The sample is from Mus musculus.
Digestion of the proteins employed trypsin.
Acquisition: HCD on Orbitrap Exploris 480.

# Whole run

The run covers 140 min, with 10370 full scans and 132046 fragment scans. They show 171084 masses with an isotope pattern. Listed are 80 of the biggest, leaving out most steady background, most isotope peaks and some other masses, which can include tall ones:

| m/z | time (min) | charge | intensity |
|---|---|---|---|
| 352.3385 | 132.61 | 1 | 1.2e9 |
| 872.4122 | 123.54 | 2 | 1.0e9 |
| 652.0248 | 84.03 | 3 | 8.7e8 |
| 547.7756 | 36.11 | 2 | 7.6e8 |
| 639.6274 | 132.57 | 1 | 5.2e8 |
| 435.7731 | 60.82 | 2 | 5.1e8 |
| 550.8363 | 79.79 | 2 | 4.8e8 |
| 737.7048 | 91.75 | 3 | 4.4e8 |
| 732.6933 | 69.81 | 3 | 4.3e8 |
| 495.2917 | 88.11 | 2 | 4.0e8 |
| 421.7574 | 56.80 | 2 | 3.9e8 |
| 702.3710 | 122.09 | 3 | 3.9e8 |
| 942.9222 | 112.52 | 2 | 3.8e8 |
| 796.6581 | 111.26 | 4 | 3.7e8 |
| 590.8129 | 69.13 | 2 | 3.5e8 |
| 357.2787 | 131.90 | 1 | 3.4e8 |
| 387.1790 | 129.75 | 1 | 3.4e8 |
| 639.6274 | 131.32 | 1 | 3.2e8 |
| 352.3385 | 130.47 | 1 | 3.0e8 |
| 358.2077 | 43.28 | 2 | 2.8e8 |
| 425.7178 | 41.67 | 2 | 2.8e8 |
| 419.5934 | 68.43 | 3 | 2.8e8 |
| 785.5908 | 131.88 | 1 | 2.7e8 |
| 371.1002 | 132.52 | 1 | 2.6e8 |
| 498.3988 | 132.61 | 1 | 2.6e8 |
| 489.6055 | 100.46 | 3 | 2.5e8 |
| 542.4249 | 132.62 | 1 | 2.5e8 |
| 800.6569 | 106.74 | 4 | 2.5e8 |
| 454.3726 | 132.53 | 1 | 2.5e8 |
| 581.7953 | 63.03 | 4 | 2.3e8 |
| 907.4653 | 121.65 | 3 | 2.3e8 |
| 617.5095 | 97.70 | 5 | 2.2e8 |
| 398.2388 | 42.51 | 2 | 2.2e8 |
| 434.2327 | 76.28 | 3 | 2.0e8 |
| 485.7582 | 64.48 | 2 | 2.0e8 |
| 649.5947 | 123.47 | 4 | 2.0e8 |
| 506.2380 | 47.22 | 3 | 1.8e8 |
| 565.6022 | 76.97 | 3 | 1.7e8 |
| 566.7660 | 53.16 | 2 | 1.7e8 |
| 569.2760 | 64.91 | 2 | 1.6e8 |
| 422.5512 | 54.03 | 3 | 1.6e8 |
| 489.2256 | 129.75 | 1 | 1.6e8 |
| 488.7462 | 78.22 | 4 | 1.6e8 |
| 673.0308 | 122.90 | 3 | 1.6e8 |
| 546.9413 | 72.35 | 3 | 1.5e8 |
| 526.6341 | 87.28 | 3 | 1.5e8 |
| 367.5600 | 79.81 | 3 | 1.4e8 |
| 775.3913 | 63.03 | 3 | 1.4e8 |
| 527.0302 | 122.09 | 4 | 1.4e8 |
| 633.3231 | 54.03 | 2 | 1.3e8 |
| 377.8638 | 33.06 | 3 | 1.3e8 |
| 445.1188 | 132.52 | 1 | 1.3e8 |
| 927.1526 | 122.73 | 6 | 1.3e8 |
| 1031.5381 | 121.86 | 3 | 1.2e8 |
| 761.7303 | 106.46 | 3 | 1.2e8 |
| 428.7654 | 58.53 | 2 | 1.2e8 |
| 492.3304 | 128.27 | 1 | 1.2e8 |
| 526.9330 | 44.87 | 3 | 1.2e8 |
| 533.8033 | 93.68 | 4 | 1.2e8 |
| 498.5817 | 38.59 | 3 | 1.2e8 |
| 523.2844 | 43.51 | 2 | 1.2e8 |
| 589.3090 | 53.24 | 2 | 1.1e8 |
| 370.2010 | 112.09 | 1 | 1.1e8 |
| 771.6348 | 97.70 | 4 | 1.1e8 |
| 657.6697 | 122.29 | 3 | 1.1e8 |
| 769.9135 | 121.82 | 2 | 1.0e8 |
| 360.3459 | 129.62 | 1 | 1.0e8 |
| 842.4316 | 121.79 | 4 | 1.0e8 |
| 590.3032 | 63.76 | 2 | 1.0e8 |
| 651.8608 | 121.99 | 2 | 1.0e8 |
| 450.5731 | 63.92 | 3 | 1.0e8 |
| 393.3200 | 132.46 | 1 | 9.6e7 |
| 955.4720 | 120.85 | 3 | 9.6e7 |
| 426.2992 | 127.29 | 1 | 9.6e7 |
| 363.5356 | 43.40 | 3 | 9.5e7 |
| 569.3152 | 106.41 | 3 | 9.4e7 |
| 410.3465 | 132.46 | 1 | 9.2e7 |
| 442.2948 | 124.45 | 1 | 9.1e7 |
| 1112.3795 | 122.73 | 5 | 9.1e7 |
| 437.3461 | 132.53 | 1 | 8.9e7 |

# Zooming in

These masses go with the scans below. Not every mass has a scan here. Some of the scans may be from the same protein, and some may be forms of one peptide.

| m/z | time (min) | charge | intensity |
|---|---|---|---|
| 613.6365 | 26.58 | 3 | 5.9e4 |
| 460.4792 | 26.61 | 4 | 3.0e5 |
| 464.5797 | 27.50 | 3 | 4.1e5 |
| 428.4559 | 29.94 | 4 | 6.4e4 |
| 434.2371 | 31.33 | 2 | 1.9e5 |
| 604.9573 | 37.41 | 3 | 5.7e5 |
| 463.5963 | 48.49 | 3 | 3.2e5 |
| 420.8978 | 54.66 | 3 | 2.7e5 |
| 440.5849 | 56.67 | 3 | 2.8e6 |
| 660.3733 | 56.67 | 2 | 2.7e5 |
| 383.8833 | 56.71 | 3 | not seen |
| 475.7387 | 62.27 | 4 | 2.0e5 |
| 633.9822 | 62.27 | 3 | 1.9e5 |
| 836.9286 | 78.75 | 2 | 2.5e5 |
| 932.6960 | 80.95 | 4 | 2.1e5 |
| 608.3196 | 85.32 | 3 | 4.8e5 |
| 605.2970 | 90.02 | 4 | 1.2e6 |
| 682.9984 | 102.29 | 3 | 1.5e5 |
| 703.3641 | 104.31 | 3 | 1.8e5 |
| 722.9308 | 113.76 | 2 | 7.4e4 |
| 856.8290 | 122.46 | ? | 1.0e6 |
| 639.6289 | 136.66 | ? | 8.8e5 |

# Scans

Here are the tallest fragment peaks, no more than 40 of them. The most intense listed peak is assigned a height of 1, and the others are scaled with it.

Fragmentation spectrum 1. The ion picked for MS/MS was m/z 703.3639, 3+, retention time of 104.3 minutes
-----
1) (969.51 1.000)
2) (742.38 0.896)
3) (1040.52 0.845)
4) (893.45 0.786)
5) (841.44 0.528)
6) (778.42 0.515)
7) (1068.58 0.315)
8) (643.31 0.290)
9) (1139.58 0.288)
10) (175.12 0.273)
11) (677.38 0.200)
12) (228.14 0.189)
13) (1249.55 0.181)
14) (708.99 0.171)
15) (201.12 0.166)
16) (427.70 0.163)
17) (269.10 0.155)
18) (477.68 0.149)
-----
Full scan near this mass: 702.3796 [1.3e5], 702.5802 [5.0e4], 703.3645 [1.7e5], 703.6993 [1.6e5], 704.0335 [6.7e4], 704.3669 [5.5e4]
Peak identities:
175.12: y1
677.38: y5
778.42: y6
893.45: y7
1040.52: y8
1139.58: y9
643.31: b5
742.38: b6
841.44: b7
969.51: b8
1068.58: b9
228.14: int(VQ)
Suggested sequence: LERDEVVQVFDTNQFIR
Chance of being right: 99%
Protein: Interferon regulatory factor 8 (Irf8, P23611)

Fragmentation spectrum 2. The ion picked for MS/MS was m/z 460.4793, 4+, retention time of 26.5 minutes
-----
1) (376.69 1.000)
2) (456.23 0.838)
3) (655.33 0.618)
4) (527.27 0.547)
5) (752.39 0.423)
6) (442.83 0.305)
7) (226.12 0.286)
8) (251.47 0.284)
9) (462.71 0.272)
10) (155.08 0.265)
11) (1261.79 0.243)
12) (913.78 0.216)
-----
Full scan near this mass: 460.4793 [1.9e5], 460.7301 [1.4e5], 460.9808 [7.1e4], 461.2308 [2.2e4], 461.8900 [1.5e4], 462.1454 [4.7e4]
Peak identities:
456.23: y4
527.27: y5
655.33: y7
752.39: y8
376.69: y8 2+
251.47: y8 3+
155.08: int(PG)
226.12: int(PGA)
Suggested sequence: KEKDQDELTPGAAGHSR
Chance of being right: 90%
Protein: Scaffold attachment factor B2 (Safb2, Q80YR5)

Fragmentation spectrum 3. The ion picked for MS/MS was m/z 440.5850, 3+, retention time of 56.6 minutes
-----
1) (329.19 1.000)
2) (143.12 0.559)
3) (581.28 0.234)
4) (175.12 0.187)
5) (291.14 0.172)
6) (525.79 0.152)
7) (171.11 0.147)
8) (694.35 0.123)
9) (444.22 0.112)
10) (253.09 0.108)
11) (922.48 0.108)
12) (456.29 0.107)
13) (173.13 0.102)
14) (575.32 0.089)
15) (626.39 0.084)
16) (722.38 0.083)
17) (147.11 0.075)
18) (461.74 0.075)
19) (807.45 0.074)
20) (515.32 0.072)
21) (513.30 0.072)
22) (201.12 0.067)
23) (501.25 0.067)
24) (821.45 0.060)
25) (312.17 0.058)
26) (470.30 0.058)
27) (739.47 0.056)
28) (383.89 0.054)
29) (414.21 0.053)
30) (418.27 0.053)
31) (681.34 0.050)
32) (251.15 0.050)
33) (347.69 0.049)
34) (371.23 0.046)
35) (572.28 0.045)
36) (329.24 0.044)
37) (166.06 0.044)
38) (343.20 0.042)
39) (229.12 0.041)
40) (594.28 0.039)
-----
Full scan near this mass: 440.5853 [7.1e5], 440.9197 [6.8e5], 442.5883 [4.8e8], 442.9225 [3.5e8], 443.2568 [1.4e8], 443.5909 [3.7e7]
Peak identities:
175.12: y1
329.19: y3
444.22: y4
581.28: y5
291.14: y5 2+
347.69: y6 2+
807.45: y7
922.48: y8
461.74: y8 2+
525.79: y9 2+
575.32: y10 2+
171.11: b2
513.30: b5
626.39: b6
739.47: b7
312.17: y3-NH3
143.12: a2
201.12: int(DI-CO)
229.12: int(DI)
251.15: int(IH)
253.09: int(HD)
343.20: int(VKD)
470.30: int(KDII)
Suggested sequence: GIVKDIIHDPGR
Chance of being right: 99%
Protein: Large ribosomal subunit protein uL2 (Rpl8, P62918)

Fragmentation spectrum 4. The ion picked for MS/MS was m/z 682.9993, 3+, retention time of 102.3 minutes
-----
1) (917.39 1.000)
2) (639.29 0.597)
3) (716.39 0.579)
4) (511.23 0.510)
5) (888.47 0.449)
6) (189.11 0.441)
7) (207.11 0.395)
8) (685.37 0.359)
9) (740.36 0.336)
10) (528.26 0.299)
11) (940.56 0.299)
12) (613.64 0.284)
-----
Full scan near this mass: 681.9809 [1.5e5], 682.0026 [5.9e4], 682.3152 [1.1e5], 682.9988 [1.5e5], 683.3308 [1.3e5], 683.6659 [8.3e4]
Peak identities:
716.39: y7
888.47: y9
511.23: b4
639.29: b5
917.39: b7
Suggested sequence: HELMQYDLETAAQDLAAK
Chance of being right: 90%
Protein: Sorting nexin-4 (Snx4, Q91YJ2)

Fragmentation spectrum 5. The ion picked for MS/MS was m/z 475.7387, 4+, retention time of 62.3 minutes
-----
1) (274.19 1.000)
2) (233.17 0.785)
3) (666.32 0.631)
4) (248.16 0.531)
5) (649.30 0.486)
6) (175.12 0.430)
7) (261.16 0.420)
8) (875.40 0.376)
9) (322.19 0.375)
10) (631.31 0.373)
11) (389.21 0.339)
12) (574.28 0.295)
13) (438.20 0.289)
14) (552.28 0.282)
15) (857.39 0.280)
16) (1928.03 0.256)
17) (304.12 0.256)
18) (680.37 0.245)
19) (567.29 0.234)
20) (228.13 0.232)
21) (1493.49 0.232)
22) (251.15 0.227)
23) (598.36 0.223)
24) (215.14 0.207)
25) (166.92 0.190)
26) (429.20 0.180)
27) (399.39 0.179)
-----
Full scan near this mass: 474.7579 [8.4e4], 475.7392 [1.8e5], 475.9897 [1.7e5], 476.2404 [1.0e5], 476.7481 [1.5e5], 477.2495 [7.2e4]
Peak identities:
175.12: y1
274.19: y2
389.21: y3
552.28: y4
666.32: y5
261.16: b2
649.30: y5-NH3
233.17: a2
304.12: int(SES)
Suggested sequence: IFPHHSISESVNYDVR
Chance of being right: 90%
Protein: Nuclear pore complex protein Nup133 (Nup133, Q8R0G9)
Further peaks fit a co-eluting peptide: STHGLAILGPENSK, charge 3, m/z 475.26; its peaks: b6 567.29, y5 574.28, y6 631.31, b7 680.37

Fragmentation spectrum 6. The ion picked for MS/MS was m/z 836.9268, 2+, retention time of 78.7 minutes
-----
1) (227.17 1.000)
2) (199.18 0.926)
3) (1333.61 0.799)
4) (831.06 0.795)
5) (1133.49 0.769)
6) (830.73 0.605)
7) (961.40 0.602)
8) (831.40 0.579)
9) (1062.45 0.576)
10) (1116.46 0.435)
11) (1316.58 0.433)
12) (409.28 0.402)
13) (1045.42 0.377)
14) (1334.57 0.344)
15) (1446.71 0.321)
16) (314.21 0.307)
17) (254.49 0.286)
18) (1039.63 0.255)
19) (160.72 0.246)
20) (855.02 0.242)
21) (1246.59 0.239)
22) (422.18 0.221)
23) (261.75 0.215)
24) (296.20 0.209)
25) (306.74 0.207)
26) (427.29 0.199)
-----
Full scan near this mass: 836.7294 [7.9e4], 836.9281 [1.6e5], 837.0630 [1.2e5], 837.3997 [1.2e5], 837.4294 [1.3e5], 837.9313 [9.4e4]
Peak identities:
961.40: y9
1062.45: y10
1133.49: y11
1246.59: y12
1333.61: y13
1446.71: y14
227.17: b2
427.29: b4
1039.63: b10
1045.42: y10-NH3
1116.46: y11-NH3
1316.58: y13-NH3
409.28: b4-H2O
199.18: a2
296.20: int(LIS-H2O)
314.21: int(LIS)
Suggested sequence: ILISLATGNREEGGEN
Chance of being right: 90%
Protein: Annexin A6 (Anxa6, P14824)

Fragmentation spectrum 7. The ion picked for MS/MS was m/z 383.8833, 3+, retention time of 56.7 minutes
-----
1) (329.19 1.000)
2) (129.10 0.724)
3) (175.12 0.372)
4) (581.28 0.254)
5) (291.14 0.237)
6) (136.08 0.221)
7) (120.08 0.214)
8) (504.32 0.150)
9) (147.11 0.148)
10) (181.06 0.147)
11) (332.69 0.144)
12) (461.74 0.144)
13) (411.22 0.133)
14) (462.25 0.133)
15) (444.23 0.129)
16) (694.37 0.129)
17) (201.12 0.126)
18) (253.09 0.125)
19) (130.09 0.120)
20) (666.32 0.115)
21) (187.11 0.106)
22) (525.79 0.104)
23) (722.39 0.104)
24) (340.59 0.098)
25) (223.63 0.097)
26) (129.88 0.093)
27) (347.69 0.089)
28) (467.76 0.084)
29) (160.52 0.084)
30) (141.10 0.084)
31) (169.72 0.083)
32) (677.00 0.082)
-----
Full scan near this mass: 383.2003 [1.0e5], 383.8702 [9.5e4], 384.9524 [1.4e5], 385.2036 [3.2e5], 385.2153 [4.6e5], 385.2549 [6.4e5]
Against scan 3, the neutral mass is about 170.11 Da lighter. Shared peaks include scan 3's y1, y3, y4, y5, y5 2+, y6 2+, y8 2+ and y9 2+.
Peak identities:
175.12: y1
329.19: y3
444.23: y4
581.28: y5
291.14: y5 2+
694.37: y6
347.69: y6 2+
461.74: y8 2+
525.79: y9 2+
253.09: int(HD)
Suggested sequence: VKDIIHDPGR
Chance of being right: 99%
Protein: Large ribosomal subunit protein uL2 (Rpl8, P62918)

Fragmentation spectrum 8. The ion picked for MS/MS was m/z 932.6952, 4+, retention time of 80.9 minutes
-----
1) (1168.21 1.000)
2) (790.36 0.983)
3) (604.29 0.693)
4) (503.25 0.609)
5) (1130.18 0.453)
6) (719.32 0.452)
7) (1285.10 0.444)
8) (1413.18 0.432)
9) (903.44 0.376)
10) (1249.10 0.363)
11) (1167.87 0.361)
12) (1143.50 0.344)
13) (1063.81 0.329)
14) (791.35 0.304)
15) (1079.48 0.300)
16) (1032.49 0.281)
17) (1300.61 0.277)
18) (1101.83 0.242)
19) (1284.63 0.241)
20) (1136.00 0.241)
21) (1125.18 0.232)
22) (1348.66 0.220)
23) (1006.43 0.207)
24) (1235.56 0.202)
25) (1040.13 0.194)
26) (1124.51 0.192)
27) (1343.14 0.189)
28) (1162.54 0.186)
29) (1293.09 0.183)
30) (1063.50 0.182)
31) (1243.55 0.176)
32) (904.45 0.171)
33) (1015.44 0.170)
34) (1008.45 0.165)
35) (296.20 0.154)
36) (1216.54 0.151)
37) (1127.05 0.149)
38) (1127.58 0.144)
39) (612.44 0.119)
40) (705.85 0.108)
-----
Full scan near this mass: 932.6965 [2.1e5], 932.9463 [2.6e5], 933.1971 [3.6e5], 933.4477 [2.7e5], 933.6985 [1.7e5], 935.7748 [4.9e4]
Peak identities:
503.25: y5
604.29: y6
719.32: y7
790.36: y8
903.44: y9
1032.49: y10
1130.18: y32 3+
1167.87: y33 3+
1127.05: b21 2+
1249.10: b23 2+
1284.63: b24 2+
1348.66: b25 2+
1413.18: b26 2+
1143.50: y11-NH3
1168.21: y33 3+ isotope
Suggested sequence: ILISLATGNREEGGENRDQAQEDAQEIADTPSGDK
Chance of being right: 90%
Protein: a variant or close relative of Annexin A6 (Anxa6, P14824)

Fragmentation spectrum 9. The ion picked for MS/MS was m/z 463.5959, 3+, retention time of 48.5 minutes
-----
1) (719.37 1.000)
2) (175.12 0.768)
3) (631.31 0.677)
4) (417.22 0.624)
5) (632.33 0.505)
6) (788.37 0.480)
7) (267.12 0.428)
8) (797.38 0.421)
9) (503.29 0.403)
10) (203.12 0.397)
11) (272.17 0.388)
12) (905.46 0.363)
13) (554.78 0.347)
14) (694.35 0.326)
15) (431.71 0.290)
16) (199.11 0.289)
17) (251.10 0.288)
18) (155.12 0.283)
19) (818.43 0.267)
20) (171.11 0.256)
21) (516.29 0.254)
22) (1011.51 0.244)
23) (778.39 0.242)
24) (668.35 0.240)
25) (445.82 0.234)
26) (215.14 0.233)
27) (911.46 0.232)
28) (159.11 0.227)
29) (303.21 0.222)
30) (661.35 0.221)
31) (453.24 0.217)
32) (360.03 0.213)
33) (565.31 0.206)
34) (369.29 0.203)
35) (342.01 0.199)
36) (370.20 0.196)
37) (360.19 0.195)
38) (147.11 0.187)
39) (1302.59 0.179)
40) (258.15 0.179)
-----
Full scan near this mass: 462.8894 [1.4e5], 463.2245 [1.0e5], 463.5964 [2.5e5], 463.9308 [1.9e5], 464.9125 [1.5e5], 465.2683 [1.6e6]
Peak identities:
175.12: y1
303.21: y2
503.29: y4
632.33: y5
719.37: y6
360.19: y6 2+
818.43: y7
905.46: y8
453.24: y8 2+
Suggested sequence: KIEISVSEAEKR
Chance of being right: 99%
Protein: Sorting nexin-4 (Snx4, Q91YJ2)

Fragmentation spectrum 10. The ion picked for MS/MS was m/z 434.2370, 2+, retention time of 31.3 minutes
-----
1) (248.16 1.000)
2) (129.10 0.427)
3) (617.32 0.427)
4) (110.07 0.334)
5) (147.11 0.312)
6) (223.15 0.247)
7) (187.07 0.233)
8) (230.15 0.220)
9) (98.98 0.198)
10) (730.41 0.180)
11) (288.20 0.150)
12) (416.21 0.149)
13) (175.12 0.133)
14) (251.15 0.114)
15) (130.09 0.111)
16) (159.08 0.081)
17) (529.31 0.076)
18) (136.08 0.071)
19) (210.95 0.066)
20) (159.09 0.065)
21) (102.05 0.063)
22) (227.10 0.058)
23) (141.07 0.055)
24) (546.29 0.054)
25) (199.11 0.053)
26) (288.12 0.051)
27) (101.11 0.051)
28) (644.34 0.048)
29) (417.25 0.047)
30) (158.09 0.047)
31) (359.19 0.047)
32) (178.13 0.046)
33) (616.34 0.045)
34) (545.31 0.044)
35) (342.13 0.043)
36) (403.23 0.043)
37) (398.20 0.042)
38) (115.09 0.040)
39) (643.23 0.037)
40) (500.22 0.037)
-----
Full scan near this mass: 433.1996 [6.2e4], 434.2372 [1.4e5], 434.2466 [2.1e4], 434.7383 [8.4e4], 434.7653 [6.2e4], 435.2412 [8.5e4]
Peak identities:
175.12: y1
288.20: y2
417.25: y3
546.29: y4
617.32: y5
730.41: y6
251.15: b2
158.09: y1-NH3
223.15: a2
102.05: imm E
110.07: imm H
Suggested sequence: HIAEELR
Chance of being right: 95%
Protein: Autophagy-related protein 16-1 (Atg16l1, Q8C0J2) (or a close relative)

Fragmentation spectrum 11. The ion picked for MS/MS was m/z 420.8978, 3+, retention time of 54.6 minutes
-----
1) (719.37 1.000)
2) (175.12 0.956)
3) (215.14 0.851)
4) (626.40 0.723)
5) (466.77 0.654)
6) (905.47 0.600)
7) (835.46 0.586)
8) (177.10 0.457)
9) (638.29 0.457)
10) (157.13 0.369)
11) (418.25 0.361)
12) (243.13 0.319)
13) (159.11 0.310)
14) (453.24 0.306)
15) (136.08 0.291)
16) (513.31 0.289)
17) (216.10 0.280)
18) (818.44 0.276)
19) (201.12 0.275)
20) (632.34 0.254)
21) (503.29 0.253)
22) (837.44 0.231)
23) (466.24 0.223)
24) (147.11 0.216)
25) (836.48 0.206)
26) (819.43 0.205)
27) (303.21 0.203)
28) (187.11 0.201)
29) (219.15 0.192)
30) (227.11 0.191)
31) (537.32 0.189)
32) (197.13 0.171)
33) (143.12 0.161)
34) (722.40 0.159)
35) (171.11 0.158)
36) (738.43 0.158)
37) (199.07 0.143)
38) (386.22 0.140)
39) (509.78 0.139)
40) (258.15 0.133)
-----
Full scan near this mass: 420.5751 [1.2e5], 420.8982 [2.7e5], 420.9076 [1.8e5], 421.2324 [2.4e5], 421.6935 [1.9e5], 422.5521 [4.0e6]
Against scan 9, the neutral mass is about 128.09 Da lighter. Recurring here: scan 9's y1, y2, y4, y5, y6, y7, y8 and y8 2+.
Peak identities:
175.12: y1
303.21: y2
503.29: y4
632.34: y5
719.37: y6
818.44: y7
905.47: y8
453.24: y8 2+
509.78: y9 2+
243.13: b2
215.14: a2
Suggested sequence: IEISVSEAEKR
Chance of being right: 99%
Protein: Sorting nexin-4 (Snx4, Q91YJ2)

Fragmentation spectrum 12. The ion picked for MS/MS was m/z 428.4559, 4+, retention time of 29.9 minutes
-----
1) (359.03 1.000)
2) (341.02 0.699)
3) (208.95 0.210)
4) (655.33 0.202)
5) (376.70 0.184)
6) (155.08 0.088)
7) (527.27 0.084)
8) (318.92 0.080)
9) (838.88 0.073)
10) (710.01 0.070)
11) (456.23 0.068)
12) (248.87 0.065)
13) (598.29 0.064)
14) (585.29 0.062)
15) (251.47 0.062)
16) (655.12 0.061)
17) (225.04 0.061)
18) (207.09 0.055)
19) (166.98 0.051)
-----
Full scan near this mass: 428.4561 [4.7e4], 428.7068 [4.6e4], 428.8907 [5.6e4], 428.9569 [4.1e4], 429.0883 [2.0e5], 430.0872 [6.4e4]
Compared with scan 2, this peptide measures about 128.09 Da lighter. Recurring here: scan 2's y4, y5, y7, y8 2+ and y8 3+.
Peak identities:
456.23: y4
527.27: y5
598.29: y6
655.33: y7
376.70: y8 2+
251.47: y8 3+
Suggested sequence: EKDQDELTPGAAGHSR
Chance of being right: 90%
Protein: Scaffold attachment factor B2 (Safb2, Q80YR5)

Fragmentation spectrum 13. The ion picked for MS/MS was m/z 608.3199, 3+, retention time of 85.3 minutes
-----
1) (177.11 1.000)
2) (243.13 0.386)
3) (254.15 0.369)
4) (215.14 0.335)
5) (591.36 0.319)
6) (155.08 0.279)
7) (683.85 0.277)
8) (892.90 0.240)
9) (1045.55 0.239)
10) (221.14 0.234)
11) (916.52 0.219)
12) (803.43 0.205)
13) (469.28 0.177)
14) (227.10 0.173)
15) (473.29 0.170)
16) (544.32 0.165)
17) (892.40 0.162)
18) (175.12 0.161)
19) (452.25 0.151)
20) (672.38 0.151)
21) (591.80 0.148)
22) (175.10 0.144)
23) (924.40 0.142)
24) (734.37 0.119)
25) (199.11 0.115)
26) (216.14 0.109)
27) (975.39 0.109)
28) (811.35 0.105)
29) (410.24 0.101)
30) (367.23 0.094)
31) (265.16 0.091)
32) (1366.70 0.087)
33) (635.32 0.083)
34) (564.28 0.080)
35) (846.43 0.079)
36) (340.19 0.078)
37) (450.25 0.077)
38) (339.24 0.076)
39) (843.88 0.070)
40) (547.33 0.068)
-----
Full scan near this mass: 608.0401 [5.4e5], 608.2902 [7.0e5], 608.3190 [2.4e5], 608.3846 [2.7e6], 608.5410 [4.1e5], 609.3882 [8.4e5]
Peak identities:
175.12: y1
473.29: y5
544.32: y6
672.38: y7
803.43: y8
916.52: y9
1045.55: y10
591.80: y11 2+
635.32: y12 2+
1366.70: y13
683.85: y13 2+
734.37: y14 2+
243.13: b2
450.25: y9-NH3 2+
846.43: y16-H2O 2+
215.14: a2
564.28: int(PSHEL)
Suggested sequence: IEITPSHELMQAGGALR
Chance of being right: 99%
Protein: Nuclear factor of activated T-cells, cytoplasmic 2 (Nfatc2, Q60591)

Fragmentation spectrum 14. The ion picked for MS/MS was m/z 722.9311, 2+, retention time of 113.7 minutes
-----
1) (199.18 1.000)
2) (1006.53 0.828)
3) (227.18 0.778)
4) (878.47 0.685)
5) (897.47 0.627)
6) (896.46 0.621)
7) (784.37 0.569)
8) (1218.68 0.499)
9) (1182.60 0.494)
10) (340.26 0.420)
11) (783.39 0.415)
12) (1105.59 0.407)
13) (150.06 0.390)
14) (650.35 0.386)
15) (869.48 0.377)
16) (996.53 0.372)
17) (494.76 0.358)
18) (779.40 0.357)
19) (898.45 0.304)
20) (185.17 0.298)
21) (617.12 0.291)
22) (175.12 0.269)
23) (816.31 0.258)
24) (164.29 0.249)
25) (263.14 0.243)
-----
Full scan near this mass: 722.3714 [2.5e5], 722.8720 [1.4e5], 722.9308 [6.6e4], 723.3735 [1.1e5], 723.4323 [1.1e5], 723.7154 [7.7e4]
Peak identities:
175.12: y1
650.35: y5
779.40: y6
878.47: y7
1006.53: y8
1105.59: y9
1218.68: y10
227.18: b2
340.26: b3
494.76: y8-H2O 2+
199.18: a2
Suggested sequence: LILVQVEQLYAR
Chance of being right: 99%
Protein: Interferon regulatory factor 8 (Irf8, P23611)

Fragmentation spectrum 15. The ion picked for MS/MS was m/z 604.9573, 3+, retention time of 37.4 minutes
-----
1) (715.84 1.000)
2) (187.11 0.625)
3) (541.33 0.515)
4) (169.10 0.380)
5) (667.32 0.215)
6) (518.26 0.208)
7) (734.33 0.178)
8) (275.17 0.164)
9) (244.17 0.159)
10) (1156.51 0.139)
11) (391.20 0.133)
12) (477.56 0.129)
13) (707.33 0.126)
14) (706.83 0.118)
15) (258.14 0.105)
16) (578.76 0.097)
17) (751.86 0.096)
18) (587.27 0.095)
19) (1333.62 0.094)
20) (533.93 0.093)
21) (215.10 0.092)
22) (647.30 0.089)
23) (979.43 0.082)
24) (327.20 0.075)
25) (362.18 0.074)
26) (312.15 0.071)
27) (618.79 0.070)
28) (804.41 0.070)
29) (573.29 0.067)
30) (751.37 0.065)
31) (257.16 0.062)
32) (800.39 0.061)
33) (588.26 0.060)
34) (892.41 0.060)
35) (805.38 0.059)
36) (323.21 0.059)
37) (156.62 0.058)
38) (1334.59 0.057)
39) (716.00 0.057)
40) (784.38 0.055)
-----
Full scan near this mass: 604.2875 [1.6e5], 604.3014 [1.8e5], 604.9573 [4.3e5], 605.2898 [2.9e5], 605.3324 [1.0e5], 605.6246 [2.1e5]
Peak identities:
275.17: y2
518.26: y5
647.30: y6
734.33: y7
805.38: y8
892.41: y9
979.43: y10
618.79: y12 2+
1333.62: y13
667.32: y13 2+
715.84: y14 2+
751.37: y15 2+
215.10: b2
312.15: b3
257.16: y2-H2O
258.14: y2-NH3
706.83: y14-H2O 2+
707.33: y14-NH3 2+
187.11: a2
169.10: int(PA)
323.21: int(PPK)
Suggested sequence: DVPAPPKESSASEGADQK
Chance of being right: 99%
Protein: Scaffold attachment factor B2 (Safb2, Q80YR5) (or a close relative)

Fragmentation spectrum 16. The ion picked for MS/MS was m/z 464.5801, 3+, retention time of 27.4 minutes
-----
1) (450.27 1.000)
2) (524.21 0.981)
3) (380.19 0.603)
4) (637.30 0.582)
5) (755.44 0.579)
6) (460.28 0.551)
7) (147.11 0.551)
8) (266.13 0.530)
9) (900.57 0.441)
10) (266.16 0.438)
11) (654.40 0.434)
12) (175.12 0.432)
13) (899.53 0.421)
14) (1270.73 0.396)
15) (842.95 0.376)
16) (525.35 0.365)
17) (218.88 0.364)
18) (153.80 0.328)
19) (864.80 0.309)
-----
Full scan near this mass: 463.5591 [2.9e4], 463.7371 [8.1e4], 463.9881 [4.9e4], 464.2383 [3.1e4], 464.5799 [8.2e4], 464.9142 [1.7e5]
Peak identities:
147.11: y1
525.35: y4
654.40: y5
755.44: y6
266.13: b2
524.21: b4
637.30: b5
266.16: int(HK)
380.19: int(ELH)
Suggested sequence: HQEELTELHKK
Chance of being right: 99%
Protein: Autophagy-related protein 16-1 (Atg16l1, Q8C0J2)

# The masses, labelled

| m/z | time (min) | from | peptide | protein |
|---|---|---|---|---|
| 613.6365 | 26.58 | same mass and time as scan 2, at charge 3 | KEKDQDELTPGAAGHSR | Safb2 |
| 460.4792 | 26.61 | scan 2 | KEKDQDELTPGAAGHSR | Safb2 |
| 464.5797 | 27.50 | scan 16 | HQEELTELHKK | Atg16l1 |
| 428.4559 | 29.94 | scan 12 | EKDQDELTPGAAGHSR | Safb2 |
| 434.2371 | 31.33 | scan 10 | HIAEELR | Atg16l1 (or a close relative) |
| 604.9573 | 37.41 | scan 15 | DVPAPPKESSASEGADQK | Safb2 (or a close relative) |
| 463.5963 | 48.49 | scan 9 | KIEISVSEAEKR | Snx4 |
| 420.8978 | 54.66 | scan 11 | IEISVSEAEKR | Snx4 |
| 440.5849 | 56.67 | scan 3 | GIVKDIIHDPGR | Rpl8 |
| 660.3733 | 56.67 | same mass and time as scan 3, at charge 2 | GIVKDIIHDPGR | Rpl8 |
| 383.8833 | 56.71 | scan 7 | VKDIIHDPGR | Rpl8 |
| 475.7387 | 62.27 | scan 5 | IFPHHSISESVNYDVR | Nup133 |
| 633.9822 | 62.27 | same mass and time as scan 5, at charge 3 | IFPHHSISESVNYDVR | Nup133 |
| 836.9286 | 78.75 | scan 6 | ILISLATGNREEGGEN | Anxa6 |
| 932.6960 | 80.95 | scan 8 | ILISLATGNREEGGENRDQAQEDAQEIADTPSGDK | a variant or close relative of Anxa6 |
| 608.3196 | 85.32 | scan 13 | IEITPSHELMQAGGALR | Nfatc2 |
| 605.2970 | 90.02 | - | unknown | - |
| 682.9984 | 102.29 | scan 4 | HELMQYDLETAAQDLAAK | Snx4 |
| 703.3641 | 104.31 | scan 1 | LERDEVVQVFDTNQFIR | Irf8 |
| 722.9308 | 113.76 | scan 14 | LILVQVEQLYAR | Irf8 |
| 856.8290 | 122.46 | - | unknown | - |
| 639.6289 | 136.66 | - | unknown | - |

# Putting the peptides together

- Scans 1 and 14: 2 peptides of Interferon regulatory factor 8 (Irf8, P23611). These scans cover residues 311-327 and 362-373 of its 424 residues.
- Scans 2, 12 and 15: 3 peptides of Scaffold attachment factor B2 (Safb2, Q80YR5). These scans cover residues 407-424 and 585-601 of its 991 residues. 1 of the peptides could also come from a close relative.
- Scans 3 and 7: 2 peptides of Large ribosomal subunit protein uL2 (Rpl8, P62918). These scans cover residues 43-54 of its 257 residues.
- Scans 4, 9 and 11: 3 peptides of Sorting nexin-4 (Snx4, Q91YJ2). These scans cover residues 57-68 and 321-338 of its 450 residues.
- Scans 6 and 8: 2 peptides of Annexin A6 (Anxa6, P14824) or of its close relatives.
- Scans 10 and 16: 2 peptides of Autophagy-related protein 16-1 (Atg16l1, Q8C0J2). These scans cover residues 16-22 and 92-102 of its 607 residues. 1 of the peptides could also come from a close relative.